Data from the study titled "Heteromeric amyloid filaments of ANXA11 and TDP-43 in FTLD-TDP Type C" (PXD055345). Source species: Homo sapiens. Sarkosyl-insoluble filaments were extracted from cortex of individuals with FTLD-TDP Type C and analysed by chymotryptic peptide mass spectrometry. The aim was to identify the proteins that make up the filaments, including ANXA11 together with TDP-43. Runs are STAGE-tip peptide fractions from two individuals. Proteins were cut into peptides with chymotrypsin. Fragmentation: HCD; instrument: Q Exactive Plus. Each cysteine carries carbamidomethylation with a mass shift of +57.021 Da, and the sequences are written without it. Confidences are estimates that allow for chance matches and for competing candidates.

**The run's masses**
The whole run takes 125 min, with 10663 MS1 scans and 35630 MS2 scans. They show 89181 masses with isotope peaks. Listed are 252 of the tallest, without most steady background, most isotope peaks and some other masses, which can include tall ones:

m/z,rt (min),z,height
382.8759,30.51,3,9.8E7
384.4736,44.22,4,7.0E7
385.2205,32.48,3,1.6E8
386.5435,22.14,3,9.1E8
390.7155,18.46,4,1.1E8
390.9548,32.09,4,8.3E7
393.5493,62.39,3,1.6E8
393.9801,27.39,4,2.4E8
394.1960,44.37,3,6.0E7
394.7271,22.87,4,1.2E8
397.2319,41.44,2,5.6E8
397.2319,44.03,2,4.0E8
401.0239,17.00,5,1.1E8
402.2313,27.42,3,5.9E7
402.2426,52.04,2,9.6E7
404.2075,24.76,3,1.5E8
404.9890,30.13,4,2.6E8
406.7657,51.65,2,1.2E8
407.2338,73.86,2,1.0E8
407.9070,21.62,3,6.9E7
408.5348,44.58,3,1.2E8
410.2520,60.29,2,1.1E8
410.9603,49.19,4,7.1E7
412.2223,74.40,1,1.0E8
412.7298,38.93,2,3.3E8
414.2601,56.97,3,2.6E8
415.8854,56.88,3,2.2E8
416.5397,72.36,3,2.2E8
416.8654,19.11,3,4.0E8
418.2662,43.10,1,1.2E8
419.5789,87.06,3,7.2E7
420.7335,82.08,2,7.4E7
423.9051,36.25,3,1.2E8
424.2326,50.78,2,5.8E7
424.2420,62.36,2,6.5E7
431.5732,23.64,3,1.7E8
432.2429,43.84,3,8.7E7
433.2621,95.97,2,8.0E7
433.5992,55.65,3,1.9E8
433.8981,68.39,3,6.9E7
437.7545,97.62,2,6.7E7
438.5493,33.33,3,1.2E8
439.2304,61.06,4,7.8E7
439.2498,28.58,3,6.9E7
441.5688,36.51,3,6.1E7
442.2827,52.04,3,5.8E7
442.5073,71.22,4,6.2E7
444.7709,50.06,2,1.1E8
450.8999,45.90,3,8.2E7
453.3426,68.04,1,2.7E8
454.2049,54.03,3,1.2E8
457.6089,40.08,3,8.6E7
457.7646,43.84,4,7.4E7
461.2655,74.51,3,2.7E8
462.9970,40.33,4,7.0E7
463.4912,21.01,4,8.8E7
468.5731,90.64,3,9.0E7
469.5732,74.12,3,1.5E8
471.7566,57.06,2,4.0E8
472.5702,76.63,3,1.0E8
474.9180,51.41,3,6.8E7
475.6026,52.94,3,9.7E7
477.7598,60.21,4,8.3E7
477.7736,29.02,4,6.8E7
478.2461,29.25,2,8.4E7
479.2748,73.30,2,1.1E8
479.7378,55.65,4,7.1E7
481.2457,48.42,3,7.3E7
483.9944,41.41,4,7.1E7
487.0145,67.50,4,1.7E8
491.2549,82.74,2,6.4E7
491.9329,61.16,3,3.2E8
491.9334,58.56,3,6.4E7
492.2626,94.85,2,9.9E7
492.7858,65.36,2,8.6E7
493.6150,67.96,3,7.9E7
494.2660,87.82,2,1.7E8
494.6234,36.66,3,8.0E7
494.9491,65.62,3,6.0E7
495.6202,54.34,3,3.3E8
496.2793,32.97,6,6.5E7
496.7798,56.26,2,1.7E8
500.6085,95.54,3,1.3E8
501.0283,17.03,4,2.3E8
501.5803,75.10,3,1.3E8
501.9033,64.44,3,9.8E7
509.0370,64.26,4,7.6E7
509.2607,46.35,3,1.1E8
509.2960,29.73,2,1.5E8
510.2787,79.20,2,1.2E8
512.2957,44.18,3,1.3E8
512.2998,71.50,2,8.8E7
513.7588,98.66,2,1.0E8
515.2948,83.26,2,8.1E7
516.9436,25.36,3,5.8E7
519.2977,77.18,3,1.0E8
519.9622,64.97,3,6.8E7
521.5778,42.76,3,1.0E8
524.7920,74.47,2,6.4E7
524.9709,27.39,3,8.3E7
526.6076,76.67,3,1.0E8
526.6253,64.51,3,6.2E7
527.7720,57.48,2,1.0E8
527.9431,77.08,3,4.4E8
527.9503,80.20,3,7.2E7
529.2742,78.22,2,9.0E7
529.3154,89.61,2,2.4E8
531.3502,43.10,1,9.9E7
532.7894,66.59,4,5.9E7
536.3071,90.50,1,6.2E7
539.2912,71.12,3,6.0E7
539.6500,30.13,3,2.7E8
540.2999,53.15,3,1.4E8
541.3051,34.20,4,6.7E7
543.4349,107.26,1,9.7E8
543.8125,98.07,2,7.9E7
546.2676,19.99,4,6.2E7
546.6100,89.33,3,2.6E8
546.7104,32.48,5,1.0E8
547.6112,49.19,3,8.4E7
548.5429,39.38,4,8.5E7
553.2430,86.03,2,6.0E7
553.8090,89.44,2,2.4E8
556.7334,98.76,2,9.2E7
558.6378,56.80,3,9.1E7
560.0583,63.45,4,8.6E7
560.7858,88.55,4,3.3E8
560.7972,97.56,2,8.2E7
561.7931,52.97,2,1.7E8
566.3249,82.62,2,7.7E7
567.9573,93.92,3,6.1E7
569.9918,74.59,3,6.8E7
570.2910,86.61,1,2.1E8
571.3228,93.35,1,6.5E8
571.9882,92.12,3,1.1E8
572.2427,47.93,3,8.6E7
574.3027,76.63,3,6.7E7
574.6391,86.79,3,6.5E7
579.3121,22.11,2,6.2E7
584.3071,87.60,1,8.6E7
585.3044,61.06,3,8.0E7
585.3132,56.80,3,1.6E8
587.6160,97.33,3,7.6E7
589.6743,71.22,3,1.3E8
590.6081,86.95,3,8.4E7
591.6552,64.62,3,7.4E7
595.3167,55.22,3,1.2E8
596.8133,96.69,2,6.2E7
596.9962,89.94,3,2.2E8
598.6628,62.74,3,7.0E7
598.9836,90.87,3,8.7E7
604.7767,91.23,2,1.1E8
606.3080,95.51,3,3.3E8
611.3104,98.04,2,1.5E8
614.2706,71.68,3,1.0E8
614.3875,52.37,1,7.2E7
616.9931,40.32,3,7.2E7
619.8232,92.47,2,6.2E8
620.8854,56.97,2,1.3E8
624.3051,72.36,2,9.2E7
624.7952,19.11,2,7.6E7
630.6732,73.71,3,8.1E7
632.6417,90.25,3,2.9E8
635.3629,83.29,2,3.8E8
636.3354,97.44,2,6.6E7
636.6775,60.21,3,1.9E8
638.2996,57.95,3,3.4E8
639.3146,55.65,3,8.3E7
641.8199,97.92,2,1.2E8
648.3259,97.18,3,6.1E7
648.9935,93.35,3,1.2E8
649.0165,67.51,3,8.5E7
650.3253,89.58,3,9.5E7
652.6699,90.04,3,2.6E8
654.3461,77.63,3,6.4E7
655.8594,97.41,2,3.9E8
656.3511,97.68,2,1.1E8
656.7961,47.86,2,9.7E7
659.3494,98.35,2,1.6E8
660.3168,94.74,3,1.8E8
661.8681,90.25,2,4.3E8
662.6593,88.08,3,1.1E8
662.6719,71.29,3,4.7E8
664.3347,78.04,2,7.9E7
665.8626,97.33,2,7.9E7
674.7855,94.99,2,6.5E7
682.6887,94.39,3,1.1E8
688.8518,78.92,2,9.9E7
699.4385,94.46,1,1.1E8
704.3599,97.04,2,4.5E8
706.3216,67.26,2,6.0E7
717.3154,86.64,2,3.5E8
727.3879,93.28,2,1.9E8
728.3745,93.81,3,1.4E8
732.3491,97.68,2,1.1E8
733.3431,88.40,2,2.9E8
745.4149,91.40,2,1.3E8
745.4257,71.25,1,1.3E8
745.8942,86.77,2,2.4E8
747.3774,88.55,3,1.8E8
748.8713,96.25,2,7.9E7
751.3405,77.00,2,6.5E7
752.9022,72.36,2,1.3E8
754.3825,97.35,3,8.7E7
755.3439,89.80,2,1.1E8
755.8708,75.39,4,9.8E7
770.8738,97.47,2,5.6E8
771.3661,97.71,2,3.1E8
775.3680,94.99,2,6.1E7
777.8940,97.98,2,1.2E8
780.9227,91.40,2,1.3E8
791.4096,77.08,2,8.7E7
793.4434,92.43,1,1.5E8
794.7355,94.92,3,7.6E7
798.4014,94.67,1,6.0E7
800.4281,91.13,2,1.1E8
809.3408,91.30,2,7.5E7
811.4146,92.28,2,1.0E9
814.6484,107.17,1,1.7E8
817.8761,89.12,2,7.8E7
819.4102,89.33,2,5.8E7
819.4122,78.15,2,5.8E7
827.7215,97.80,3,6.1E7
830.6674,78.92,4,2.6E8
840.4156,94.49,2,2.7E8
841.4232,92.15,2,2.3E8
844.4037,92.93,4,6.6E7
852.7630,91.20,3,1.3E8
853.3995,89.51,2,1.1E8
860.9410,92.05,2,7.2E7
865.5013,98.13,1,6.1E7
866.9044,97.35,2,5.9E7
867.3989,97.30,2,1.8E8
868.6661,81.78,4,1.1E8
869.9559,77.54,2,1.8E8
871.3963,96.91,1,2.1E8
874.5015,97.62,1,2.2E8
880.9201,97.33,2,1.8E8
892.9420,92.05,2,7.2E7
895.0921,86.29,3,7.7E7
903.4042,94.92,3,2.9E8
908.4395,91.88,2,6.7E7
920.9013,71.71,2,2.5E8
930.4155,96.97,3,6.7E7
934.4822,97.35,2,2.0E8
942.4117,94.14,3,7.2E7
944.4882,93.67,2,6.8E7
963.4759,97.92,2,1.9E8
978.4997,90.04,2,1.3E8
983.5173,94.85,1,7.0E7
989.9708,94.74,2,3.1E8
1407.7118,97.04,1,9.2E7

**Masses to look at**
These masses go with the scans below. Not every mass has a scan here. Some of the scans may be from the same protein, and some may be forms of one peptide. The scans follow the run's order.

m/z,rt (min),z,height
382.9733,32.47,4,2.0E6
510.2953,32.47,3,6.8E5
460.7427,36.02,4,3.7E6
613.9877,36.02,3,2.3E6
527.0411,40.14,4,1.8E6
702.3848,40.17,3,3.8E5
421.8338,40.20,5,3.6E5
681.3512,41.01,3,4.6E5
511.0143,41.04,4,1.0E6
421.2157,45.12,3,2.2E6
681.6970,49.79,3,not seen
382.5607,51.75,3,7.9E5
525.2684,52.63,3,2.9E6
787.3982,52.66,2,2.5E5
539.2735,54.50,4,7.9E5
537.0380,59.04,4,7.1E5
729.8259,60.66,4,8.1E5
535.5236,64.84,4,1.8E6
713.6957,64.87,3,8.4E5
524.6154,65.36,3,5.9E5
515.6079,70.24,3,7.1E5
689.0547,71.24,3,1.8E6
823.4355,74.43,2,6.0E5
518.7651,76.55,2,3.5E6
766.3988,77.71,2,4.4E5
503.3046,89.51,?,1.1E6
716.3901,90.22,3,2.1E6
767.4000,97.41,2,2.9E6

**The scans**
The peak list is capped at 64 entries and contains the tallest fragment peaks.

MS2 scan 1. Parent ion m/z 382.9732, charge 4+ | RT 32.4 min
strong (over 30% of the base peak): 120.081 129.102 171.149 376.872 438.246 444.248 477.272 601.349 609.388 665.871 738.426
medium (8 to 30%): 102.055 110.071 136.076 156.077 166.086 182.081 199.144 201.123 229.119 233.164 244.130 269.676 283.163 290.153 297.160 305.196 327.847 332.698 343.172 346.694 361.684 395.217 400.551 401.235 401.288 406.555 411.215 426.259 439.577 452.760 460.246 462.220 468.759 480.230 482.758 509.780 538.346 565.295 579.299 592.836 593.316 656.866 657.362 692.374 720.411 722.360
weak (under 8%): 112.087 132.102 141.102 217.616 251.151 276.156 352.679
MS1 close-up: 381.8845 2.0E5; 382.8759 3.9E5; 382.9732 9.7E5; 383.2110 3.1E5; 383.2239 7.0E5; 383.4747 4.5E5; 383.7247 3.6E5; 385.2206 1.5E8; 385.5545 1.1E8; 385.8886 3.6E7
Candidates, best first:
#1 VVEGRHIEAHRIL, secure
Assigned peaks:
y11++	665.871
y10++	601.349
a2	171.149
y12+++	477.272
y11+++	444.248
y5	609.388
y6	738.426
b10+++	376.872
int(EGRH)	480.230
imm(H)	110.071
y4	538.346
int(VE-CO)	201.123
y5++	305.196
y10+++	401.235
y4++	269.676
y11-NH3++	657.362
imm(E)	102.055
y3	401.288
y11-H2O++	656.866
int(VE)	229.119
int(EGR)	343.172
y6-H2O	720.411
y7++	426.259
b2	199.144
y10-NH3++	592.836
y1	132.102
int(HI)	251.151
imm(R-NH3)	112.087

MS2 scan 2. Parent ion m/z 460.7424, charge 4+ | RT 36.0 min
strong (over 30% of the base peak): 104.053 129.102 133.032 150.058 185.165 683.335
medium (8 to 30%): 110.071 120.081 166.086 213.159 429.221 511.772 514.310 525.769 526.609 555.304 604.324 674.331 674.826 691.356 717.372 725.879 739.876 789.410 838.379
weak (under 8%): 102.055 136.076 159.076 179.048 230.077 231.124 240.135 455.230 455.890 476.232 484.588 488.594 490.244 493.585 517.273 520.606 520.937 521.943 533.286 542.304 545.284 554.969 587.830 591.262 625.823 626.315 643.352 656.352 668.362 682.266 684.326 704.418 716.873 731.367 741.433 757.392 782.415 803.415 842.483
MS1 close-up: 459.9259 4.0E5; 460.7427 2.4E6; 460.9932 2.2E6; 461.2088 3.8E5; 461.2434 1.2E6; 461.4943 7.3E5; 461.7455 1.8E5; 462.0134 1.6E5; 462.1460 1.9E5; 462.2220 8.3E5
Candidates, best first:
#1 VIDNNKHTGAVSARNIM, secure
Assigned peaks:
a2	185.165
y1	150.058
imm(M)	104.053
y6	691.356
b15+++	526.609
b2	213.159
y5	604.324
b15++	789.410
imm(H)	110.071
b10++	525.769
y6-NH3	674.331
int(SARN)	429.221
y4	533.286
b7-H2O	803.415
b14+++	488.594
int(DN)	230.077
int(TG)	159.076

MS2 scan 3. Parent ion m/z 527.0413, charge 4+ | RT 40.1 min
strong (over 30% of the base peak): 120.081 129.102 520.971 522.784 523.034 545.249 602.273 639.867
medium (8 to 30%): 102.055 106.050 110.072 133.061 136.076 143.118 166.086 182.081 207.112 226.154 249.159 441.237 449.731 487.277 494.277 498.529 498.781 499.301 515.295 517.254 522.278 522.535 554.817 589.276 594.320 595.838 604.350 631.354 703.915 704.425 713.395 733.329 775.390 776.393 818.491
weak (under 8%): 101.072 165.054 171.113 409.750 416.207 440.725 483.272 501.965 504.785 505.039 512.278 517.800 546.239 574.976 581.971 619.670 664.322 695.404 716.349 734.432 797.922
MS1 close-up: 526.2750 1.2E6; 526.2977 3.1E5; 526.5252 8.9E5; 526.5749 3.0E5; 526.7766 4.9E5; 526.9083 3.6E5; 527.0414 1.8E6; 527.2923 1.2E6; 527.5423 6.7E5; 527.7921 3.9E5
Candidates, best first:
#1 RVCEGPKAVAAPRPDRLVN, secure
Assigned peaks:
precursor-NH3++++	522.784
precursor-NH3++++ isotope	523.034
y12++	639.867
b5	602.273
b2-NH3++	120.081
y15+++	520.971
b4	545.249
y11++	604.350
y12-NH3++	631.354
y10++	554.817
y13++	703.915
a4	517.254
b8++	449.731
int(PK)	226.154
y1	133.061
int(AV-CO)	143.118
precursor-H2O++++	522.535
y6	713.395
y11-NH3++	595.838
imm(E)	102.055
b3	416.207
b8-H2O++	440.725
y13-NH3++	695.404
y14+++	501.965
int(AV)	171.113

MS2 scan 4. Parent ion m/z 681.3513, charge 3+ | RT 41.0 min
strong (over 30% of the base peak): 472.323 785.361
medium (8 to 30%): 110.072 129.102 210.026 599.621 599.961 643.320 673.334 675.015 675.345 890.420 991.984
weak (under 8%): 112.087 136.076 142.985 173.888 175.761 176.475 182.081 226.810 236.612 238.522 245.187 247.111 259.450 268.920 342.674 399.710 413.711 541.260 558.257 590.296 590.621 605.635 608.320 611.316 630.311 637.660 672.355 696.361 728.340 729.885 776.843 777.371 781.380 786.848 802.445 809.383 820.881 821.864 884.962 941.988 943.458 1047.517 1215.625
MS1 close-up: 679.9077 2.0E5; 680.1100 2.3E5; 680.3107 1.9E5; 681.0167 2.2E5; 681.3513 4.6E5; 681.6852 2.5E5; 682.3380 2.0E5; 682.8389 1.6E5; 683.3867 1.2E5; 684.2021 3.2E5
Candidates, best first:
#1 RGCGPRAAPASSAGASDARLL as its M+1 isotope, probable
Assigned peaks:
b17++	785.361
y4	472.323
precursor-NH3+++	675.345
precursor-H2O+++	675.015
b19-NH3++	890.420
b8-NH3	809.383
b17-NH3++	776.843
y8	802.445
y13++	608.320
b8++	413.711
b18++	820.881
y13	1215.625
b6++	342.674
y2	245.187
b11++	541.260
imm(R-NH3)	112.087

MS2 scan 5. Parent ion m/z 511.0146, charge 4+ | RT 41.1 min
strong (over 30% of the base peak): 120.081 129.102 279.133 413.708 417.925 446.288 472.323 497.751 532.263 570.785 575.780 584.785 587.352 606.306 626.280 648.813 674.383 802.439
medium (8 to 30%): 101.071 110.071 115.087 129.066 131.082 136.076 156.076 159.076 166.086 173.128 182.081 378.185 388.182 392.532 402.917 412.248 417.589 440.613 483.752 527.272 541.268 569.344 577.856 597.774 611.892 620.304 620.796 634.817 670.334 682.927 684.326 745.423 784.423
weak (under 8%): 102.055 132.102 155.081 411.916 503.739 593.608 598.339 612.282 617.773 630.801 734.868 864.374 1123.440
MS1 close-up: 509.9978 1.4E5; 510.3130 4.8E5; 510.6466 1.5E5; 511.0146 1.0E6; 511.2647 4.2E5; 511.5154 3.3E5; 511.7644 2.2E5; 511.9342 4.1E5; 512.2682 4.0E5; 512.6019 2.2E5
Candidates, best first:
#1 RGCGPRAAPASSAGASDARLL, secure
Assigned peaks:
b12-H2O++	575.780
b12++	584.785
b14++	648.813
y4	472.323
y6	674.383
b8++	413.708
y8	802.439
b11-H2O++	532.263
b10++	497.751
y5	587.352
b11++	541.268
y7	745.423
b7++	378.185
b13++	620.304
int(AG-CO)	101.071
int(AG)	129.066
y5-H2O	569.344
y8-H2O	784.423
int(AS-CO)	131.082
int(AS)	159.076
y1	132.102
int(GP)	155.081

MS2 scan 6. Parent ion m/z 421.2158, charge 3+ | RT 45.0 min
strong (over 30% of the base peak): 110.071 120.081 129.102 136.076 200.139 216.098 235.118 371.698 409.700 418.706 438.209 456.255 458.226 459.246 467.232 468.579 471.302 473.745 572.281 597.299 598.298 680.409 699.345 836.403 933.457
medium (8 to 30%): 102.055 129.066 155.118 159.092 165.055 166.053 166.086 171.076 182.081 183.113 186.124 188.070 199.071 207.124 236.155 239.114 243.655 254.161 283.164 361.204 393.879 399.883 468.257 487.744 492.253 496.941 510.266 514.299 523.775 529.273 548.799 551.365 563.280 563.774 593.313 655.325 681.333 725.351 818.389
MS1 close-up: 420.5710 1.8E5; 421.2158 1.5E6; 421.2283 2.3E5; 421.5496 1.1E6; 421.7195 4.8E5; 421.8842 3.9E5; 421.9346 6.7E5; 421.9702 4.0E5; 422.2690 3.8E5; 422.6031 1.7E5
Candidates, best first:
#1 TNLPHTPRYY, secure
Assigned peaks:
y6-H2O++	409.700
y4	598.298
y7-H2O++	458.226
y7++	467.232
imm(H)	110.071
y5	699.345
int(PH)	235.118
y6++	418.706
imm(Y)	136.076
y7	933.457
y6	836.403
b8++	459.246
b2	216.098
y9-NH3++	572.281
y1	182.081
y5-H2O	681.333
y8++	523.775
int(HT)	239.114
b2-NH3	199.071
int(PH-CO)	207.124
y6-H2O	818.389
int(PR)	254.161

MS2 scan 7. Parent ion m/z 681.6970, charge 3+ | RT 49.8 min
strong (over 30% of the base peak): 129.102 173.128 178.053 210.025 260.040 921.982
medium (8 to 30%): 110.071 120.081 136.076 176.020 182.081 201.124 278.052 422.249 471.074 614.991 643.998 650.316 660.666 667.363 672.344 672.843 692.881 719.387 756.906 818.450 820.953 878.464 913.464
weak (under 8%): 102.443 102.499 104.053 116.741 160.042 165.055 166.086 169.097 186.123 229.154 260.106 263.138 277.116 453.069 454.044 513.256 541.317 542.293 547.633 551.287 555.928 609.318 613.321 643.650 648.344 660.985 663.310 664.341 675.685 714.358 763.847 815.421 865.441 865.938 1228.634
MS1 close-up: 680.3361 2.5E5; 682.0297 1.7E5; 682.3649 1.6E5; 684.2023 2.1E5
Candidates, best first:
#1 SISDKQRPGQQVATCVRL, secure
Assigned peaks:
a2	173.128
y16++	921.982
y14++	820.953
y16+++	614.991
y13++	756.906
b2	201.124
y6	719.387
y12++	692.881
y15++	878.464
y16-NH3++	913.464
y7	818.450
precursor-H2O+++	675.685
y5	648.344
y11	1228.634
b11++	613.321

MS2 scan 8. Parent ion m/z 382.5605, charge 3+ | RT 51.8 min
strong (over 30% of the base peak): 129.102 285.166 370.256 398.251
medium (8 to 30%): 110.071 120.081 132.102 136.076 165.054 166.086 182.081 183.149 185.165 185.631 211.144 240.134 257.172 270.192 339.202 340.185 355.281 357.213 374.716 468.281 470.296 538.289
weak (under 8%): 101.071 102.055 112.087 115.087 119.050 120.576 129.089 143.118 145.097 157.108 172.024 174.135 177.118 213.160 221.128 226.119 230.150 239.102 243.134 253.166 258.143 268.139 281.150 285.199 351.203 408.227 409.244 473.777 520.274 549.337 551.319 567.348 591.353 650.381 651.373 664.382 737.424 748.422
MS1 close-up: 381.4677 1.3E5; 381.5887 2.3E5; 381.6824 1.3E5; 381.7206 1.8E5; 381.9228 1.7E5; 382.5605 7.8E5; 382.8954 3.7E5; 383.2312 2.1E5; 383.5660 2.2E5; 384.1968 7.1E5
Candidates, best first:
#1 RQLPLEKVY, secure
Assigned peaks:
b3	398.251
b2	285.166
a3	370.256
int(EK-H2O)	240.134
imm(Y)	136.076
int(EKV)	357.213
y1	182.081
int(LP-CO)	183.149
a2	257.172
int(LEKV)	470.296
y6++	374.716
y4	538.289
int(PLE)	340.185
int(QLP)	339.202
int(LP)	211.144
int(PLEK)	468.281
int(PLEKV)	567.348
int(EK)	258.143
y3	409.244
imm(Q)	101.071
imm(R-NH3)	112.087
y6	748.422
y5	651.373
b2-NH3	268.139
y4-H2O	520.274
int(EK-CO)	230.150
imm(E)	102.055
y2	281.150
int(LE)	243.134
b6	737.424

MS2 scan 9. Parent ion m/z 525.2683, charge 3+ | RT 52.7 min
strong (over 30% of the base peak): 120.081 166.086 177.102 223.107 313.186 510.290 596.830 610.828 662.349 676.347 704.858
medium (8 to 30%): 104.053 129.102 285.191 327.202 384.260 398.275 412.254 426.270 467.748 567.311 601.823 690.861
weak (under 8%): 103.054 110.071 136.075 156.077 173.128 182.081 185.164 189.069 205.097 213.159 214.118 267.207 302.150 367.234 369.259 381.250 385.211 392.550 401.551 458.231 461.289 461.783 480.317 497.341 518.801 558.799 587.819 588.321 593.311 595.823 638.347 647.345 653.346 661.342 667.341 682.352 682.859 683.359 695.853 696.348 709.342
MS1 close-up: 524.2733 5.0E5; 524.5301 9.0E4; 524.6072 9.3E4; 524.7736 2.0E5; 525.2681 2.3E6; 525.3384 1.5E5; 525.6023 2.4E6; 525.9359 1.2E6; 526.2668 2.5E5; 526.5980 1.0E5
Candidates, best first:
#1 VLRQPRGPDNSMGF, secure
Assigned peaks:
y1	166.086
imm(F)	120.081
y2	223.107
b11++	610.828
b13++	704.858
b9++	510.290
b12++	676.347
b10++	567.311
b11-H2O++	601.823
imm(M)	104.053
b2	213.159
a2	185.164
b13-NH3++	696.348
b12-H2O++	667.341
b3	369.259
y2-H2O	205.097
b10-NH3++	558.799
int(MG)	189.069
b13-H2O++	695.853

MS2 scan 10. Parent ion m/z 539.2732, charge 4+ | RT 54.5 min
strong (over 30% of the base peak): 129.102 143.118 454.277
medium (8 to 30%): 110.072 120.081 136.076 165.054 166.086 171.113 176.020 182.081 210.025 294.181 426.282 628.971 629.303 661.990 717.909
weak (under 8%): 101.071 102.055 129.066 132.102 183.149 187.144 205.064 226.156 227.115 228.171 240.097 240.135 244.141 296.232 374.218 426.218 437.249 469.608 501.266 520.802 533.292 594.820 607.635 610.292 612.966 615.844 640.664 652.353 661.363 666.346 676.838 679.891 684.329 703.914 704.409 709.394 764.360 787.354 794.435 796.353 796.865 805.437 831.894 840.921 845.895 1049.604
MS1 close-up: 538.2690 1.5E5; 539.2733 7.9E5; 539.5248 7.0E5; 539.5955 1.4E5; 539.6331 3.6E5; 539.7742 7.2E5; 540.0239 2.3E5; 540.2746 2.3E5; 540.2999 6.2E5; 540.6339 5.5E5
Candidates, best first:
#1 GIVGM(ox)ANKGDCLQKGESVKF, probable
Assigned peaks:
a2	143.118
imm(F)	120.081
b2	171.113
y17+++ isotope	629.303
y18+++	661.990
y1	166.086
y2	294.181
y17+++	628.971
y6	666.346
y15++	840.921
imm(Q)	101.071
y7	794.435
imm(E)	102.055
y12++	684.329

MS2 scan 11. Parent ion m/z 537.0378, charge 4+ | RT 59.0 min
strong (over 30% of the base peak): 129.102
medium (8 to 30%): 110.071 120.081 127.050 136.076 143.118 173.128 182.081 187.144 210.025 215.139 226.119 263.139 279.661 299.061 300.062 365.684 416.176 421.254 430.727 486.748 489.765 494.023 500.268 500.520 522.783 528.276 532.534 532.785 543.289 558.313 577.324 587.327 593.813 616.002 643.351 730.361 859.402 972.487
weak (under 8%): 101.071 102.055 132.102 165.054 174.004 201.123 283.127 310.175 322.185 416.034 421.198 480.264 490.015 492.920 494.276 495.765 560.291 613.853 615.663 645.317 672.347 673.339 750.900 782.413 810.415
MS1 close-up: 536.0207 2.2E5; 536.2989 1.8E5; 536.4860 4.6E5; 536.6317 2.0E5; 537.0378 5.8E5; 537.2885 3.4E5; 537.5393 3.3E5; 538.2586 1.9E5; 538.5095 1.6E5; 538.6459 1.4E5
Candidates, best first:
#1 GDKDTKSKVTLLEGDHVRF, secure
Assigned peaks:
imm(F)	120.081
y6	730.361
precursor-H2O++++	532.534
precursor-NH3++++	532.785
y7	859.402
y10++	593.813
int(TL-CO)	187.144
y6++	365.684
imm(H)	110.071
y8	972.487
int(TL)	215.139
b4	416.176
y8++	486.748
int(VT-CO)	173.128
y4++	279.661
y4	558.313
y11++	643.351
b11++	587.327
y16+++ isotope	616.002
y17++++	494.023
b8++	430.727
y15+++	577.324
y3	421.254
y18++++	522.783
y9++	543.289
imm(E)	102.055
int(VT)	201.123
y17++++ isotope	494.276
b9++	480.264
y5	673.339
y2	322.185
y7-H2O++	421.198
b6	645.317
y13++	750.900
y16+++	615.663

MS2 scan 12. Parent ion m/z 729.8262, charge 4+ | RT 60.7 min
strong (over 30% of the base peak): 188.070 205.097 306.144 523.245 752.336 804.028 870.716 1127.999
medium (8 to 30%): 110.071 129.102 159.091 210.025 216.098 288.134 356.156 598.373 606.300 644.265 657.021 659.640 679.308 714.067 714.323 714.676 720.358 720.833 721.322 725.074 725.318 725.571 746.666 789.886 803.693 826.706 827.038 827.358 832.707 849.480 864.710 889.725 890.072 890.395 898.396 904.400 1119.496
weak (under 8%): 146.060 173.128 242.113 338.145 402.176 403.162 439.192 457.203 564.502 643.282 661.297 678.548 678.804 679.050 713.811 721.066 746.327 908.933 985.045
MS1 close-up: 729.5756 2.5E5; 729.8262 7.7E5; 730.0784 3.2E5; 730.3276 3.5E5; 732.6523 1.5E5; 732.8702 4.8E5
Candidates, best first:
#1 ITCGRRGEDYLKETHCYDPGSNTW as its M+1 isotope, probable
Assigned peaks:
b18+++	752.336
y1	205.097
b18++	1127.999
b9++	523.245
b22+++	870.716
b20+++ isotope	804.028
y2	306.144
precursor-NH3++++	725.318
imm(W)	159.091
int(PGSN)	356.156
precursor-NH3++++ isotope	725.571
b20+++	803.693
b21+++	832.707
b15+++	606.300
b23+++	904.400
precursor-H2O++++	725.074
imm(H)	110.071
y6-NH3	644.265
b13++	789.886
b18-NH3++	1119.496
y2-H2O	288.134
b16+++	659.640
int(NT)	216.098
y6	661.297
y6-H2O	643.282
b15++	908.933
y3-NH3	403.162
y3-H2O	402.176
int(PGSNT)	457.203
int(PGS)	242.113

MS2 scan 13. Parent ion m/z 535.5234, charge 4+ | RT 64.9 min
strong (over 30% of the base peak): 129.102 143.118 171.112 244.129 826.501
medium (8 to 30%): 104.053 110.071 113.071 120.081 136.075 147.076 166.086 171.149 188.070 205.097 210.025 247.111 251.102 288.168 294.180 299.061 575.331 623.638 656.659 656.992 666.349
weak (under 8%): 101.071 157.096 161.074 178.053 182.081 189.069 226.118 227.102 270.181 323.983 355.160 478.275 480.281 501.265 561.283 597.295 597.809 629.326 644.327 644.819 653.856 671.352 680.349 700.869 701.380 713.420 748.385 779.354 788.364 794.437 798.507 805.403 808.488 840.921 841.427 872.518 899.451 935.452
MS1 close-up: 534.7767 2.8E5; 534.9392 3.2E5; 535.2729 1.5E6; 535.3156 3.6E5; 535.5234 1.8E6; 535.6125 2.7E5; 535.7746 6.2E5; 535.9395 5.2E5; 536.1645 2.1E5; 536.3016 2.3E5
Candidates, best first:
#1 GIVGMANKGDCLQKGESVKF as its M+1 isotope, secure
Assigned peaks:
a2	143.118
b2	171.112
imm(F)	120.081
y17+++	623.638
y2	294.180
y1	166.086
y18+++ isotope	656.992
imm(M)	104.053
y6	666.349
y18+++	656.659
y15++ isotope	841.427
y7	794.437
y13++	748.385
y15++	840.921
imm(Q)	101.071
y14++	805.403
y4	480.281
b3	270.181

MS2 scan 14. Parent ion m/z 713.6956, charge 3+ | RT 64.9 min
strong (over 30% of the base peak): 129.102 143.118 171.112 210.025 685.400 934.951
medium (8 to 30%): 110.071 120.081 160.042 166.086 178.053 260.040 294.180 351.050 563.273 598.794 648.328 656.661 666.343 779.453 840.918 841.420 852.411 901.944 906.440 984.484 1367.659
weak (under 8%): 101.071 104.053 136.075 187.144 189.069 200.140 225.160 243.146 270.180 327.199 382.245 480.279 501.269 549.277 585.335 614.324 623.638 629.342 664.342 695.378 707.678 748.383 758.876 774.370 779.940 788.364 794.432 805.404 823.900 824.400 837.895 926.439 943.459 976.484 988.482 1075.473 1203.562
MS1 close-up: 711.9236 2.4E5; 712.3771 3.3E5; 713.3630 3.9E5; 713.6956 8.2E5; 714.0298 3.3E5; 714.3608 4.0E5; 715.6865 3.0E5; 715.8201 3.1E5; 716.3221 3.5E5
Candidates, best first:
#1 GIVGMANKGDCLQKGESVKF as its M+1 isotope, secure
Assigned peaks:
a2	143.118
b2	171.112
y17++	934.951
y18++	984.484
y2	294.180
y18+++	656.661
imm(F)	120.081
y15++ isotope	841.420
y6-H2O	648.328
y15++	840.918
y1	166.086
y6	666.343
y16++	906.440
y12	1367.659
b3	270.180
y7	794.432
y17+++	623.638
b4	327.199
y14++	805.404
imm(M)	104.053
b10	943.459
y13++	748.383
precursor-NH3+++	707.678
b10-NH3	926.439
imm(Q)	101.071
y4	480.279
int(GM)	189.069
int(NK)	243.146

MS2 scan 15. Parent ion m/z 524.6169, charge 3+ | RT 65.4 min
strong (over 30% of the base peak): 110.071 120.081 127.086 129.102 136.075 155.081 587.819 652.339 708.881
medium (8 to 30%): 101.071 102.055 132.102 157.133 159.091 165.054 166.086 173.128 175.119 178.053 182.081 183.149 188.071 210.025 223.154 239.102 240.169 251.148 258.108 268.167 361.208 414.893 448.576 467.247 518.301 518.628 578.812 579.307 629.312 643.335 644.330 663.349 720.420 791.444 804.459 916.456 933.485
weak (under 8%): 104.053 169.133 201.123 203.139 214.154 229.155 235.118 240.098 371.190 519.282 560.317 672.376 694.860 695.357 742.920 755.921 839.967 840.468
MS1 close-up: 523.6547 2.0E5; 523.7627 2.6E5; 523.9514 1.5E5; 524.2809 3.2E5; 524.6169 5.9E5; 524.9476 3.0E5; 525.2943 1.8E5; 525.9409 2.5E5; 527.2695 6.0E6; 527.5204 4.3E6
Candidates, best first: no reliable match

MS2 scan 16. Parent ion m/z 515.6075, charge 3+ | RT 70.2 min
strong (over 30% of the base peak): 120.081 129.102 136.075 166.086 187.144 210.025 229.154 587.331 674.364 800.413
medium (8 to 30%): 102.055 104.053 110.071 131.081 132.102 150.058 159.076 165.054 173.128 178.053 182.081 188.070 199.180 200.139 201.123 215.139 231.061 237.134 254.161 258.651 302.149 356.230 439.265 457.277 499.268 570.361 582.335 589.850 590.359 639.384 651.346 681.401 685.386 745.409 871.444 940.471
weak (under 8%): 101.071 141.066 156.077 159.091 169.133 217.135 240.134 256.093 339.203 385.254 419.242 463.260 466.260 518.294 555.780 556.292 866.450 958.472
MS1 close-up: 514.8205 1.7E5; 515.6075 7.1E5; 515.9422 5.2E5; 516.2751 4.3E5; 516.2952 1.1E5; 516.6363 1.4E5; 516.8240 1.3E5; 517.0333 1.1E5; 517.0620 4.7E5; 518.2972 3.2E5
Candidates, best first:
#1 KNITLDDASAPRLM, secure
Assigned peaks:
y6	674.364
b7	800.413
y5	587.331
y4++	258.651
b5	570.361
b4	457.277
b6	685.386
b9-H2O	940.471
b3	356.230
imm(M)	104.053
y7	745.409
b8	871.444
b4-H2O	439.265
y1	150.058
y4-NH3	499.268
b9	958.472
y3	419.242
b3-NH3	339.203

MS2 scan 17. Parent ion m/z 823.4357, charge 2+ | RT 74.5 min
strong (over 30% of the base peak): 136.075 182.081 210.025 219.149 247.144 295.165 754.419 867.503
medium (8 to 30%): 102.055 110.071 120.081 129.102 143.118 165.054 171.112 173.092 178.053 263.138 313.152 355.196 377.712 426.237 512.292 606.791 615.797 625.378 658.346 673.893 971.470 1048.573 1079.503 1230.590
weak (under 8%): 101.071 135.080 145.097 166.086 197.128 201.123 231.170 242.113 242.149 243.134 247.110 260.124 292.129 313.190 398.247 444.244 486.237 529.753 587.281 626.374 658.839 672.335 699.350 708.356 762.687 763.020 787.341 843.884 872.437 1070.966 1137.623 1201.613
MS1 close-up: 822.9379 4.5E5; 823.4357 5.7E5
Candidates, best first:
#1 TASLAPRM(ox)SNQGIAVL as its M+1 isotope, favoured
Assigned peaks:
b12++	615.797
b4-H2O	355.196
b12-H2O++	606.791
b12	1230.590
b2	173.092
b5-H2O	426.237
b3-H2O	242.113
b13++	672.335
y2	231.170
b5	444.244
b14-NH3++	699.350
b11++	587.281
imm(Q)	101.071
y11	1201.613
a2	145.097
b3	260.124

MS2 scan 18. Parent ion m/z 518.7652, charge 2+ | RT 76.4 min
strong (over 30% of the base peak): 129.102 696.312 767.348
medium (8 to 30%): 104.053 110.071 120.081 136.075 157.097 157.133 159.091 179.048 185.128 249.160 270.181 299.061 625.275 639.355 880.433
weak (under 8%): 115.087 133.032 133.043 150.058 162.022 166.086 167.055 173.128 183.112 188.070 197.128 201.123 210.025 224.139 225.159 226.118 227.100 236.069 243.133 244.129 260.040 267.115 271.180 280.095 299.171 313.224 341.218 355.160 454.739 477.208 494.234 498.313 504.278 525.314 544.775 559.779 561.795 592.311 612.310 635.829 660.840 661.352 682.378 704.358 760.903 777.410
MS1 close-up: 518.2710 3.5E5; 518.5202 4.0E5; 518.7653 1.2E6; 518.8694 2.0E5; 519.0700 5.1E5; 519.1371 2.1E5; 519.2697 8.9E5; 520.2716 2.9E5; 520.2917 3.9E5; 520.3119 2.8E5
Candidates, best first:
#1 GVIAAMRDGF, secure
Assigned peaks:
y7	767.348
y6	696.312
a2	129.102
y8	880.433
y5	625.275
b3	270.181
b2	157.097
imm(F)	120.081
imm(M)	104.053
int(IA-CO)	157.133
int(IA)	185.128
y1	166.086
y4	494.234
b4	341.218
y4-NH3	477.208
a4	313.224

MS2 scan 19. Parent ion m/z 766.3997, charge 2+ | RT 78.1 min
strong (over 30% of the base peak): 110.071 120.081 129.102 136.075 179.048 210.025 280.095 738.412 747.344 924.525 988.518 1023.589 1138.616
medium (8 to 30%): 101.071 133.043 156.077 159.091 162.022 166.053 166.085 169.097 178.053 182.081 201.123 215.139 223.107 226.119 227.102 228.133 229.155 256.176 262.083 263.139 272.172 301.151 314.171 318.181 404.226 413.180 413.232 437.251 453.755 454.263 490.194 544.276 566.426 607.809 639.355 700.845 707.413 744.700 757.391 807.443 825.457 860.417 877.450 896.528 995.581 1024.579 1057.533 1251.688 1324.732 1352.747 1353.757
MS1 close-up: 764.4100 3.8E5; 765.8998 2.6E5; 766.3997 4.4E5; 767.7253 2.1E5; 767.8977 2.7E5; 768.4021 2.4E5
Candidates, best first:
#1 IRTCTDIKPEWL, probable
Assigned peaks:
b8	988.518
b6	747.344
precursor-H2O++	757.391
y4	544.276
y2	318.181
b7	860.417
imm(C(cam))	133.043
b11++	700.845
imm(W)	159.091
b10++	607.809

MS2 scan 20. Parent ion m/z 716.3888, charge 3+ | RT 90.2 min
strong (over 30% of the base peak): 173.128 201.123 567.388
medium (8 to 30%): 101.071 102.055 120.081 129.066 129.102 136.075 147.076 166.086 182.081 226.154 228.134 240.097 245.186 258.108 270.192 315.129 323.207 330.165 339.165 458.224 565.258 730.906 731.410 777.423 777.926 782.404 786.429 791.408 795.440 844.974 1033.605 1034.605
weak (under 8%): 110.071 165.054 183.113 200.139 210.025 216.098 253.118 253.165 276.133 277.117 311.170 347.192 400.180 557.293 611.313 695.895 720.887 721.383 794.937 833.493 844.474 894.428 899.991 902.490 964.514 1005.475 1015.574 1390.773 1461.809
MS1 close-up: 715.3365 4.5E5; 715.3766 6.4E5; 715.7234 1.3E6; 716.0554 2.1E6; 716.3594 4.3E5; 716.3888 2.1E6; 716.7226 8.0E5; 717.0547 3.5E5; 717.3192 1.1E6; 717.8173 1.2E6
Candidates, best first:
#1 SLEQVQADQISLHEPPKLL as its M+2 isotope, probable
Assigned peaks:
a2	173.128
y5	567.388
b2	201.123
y14++ isotope	795.440
int(PPK)	323.207
imm(Q)	101.071
y13++ isotope	731.410
b3	330.165
y14-NH3++	786.429
y15++ isotope	844.974
b4	458.224
y9 isotope	1034.605
y9	1033.605
int(QAD)	315.129
y13++	730.906
y2	245.186
imm(E)	102.055
y14++	794.937
imm(H)	110.071
y16-NH3++	899.991
b2-H2O	183.113
y17-NH3++	964.514
b5	557.293
y7	833.493
y15++	844.474

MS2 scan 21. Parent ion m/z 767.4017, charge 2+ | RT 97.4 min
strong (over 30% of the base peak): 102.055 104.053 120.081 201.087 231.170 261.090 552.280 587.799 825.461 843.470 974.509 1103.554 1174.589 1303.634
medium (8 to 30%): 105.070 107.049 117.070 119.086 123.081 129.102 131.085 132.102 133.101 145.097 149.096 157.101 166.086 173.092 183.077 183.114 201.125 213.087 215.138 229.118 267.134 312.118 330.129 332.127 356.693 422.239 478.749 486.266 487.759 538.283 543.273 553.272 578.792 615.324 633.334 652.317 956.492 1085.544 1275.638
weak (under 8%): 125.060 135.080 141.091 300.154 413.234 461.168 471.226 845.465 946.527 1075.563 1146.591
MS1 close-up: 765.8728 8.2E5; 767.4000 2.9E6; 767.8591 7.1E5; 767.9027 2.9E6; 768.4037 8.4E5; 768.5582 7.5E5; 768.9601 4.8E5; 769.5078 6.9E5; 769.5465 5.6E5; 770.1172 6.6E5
Candidates, best first:
#1 ETVRFPLMEAEVL, secure
Assigned peaks:
b11	1303.634
b9++	552.280
int(EA)	201.087
b8	974.509
b9	1103.554
y2	231.170
a1	102.055
b7	843.470
imm(M)	104.053
imm(F)	120.081
b10	1174.589
b10++	587.799
int(ME)	261.090
b7-H2O	825.461
int(EA-CO)	173.092
b8++	487.759
b5	633.334
b4	486.266
a11	1275.638
b9-H2O++	543.273
y1	132.102
int(TV)	201.125
int(MEA)	332.127
int(EAE)	330.129
b8-H2O	956.492
int(EAE-H2O)	312.118
int(EA-H2O)	183.077
int(EV)	229.118
b8-H2O++	478.749
int(TV-H2O)	183.114
b9-H2O	1085.544
b6-H2O++	356.693
b2-H2O	213.087
b5-H2O	615.324
b11++	652.317
b7++	422.239
b10-H2O++	578.792
y4-H2O	413.234
int(AEV)	300.154
a10	1146.591
a9	1075.563
int(PLME)	471.226
int(MEAE)	461.168

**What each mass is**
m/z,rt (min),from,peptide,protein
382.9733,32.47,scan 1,VVEGRHIEAHRIL,KLHL22
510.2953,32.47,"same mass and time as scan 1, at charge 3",VVEGRHIEAHRIL,KLHL22
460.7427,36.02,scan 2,VIDNNKHTGAVSARNIM,CSDE1
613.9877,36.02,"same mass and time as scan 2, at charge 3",VIDNNKHTGAVSARNIM,CSDE1
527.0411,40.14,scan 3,RVCEGPKAVAAPRPDRLVN,CSDE1
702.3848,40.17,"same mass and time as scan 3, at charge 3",RVCEGPKAVAAPRPDRLVN,CSDE1
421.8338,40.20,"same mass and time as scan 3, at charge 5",RVCEGPKAVAAPRPDRLVN,CSDE1
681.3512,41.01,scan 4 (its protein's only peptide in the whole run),RGCGPRAAPASSAGASDARLL as its M+1 isotope,LPCAT1 (rests on one peptide)
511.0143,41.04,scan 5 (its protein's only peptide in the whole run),RGCGPRAAPASSAGASDARLL,LPCAT1 (rests on one peptide)
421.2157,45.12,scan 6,TNLPHTPRYY,DHX15
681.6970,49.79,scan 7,SISDKQRPGQQVATCVRL,CSDE1
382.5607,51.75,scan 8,RQLPLEKVY,KLHL22
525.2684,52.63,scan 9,VLRQPRGPDNSMGF,CSDE1
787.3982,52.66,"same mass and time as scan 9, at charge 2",VLRQPRGPDNSMGF,CSDE1
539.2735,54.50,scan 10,GIVGM(ox)ANKGDCLQKGESVKF,CSDE1
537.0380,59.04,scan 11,GDKDTKSKVTLLEGDHVRF,CSDE1
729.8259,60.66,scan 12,ITCGRRGEDYLKETHCYDPGSNTW as its M+1 isotope,KLHL22
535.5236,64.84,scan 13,GIVGMANKGDCLQKGESVKF as its M+1 isotope,CSDE1
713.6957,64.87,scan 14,GIVGMANKGDCLQKGESVKF as its M+1 isotope,CSDE1
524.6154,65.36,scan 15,unknown,-
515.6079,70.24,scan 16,KNITLDDASAPRLM,CSDE1
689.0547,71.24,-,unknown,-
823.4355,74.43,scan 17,TASLAPRM(ox)SNQGIAVL as its M+1 isotope (uncertain),"KLHL22, if the peptide is right"
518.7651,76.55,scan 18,GVIAAMRDGF,CSDE1
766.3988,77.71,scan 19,IRTCTDIKPEWL,DHX15
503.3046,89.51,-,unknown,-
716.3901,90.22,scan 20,SLEQVQADQISLHEPPKLL as its M+2 isotope,KLHL22
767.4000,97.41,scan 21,ETVRFPLMEAEVL,KLHL22

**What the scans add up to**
- Scans 1, 8, 12, 20 and 21: 5 peptides of Kelch-like protein 22 (KLHL22, Q53GT1). These scans cover residues 55-67, 189-197, 223-254 and 450-473 of its 634 residues. Scan 17 may belong here too.
- Scans 2, 3, 7, 9, 10, 11, 13, 14, 16 and 18: 8 peptides of Cold shock domain-containing protein E1 (CSDE1, O75534). These scans cover residues 161-177, 300-318, 351-360, 492-509, 635-654, 737-755 and 758-785 of its 798 residues.
- Scans 6 and 19: 2 peptides of ATP-dependent RNA helicase DHX15 (DHX15, O43143). These scans cover residues 119-128 and 747-758 of its 795 residues.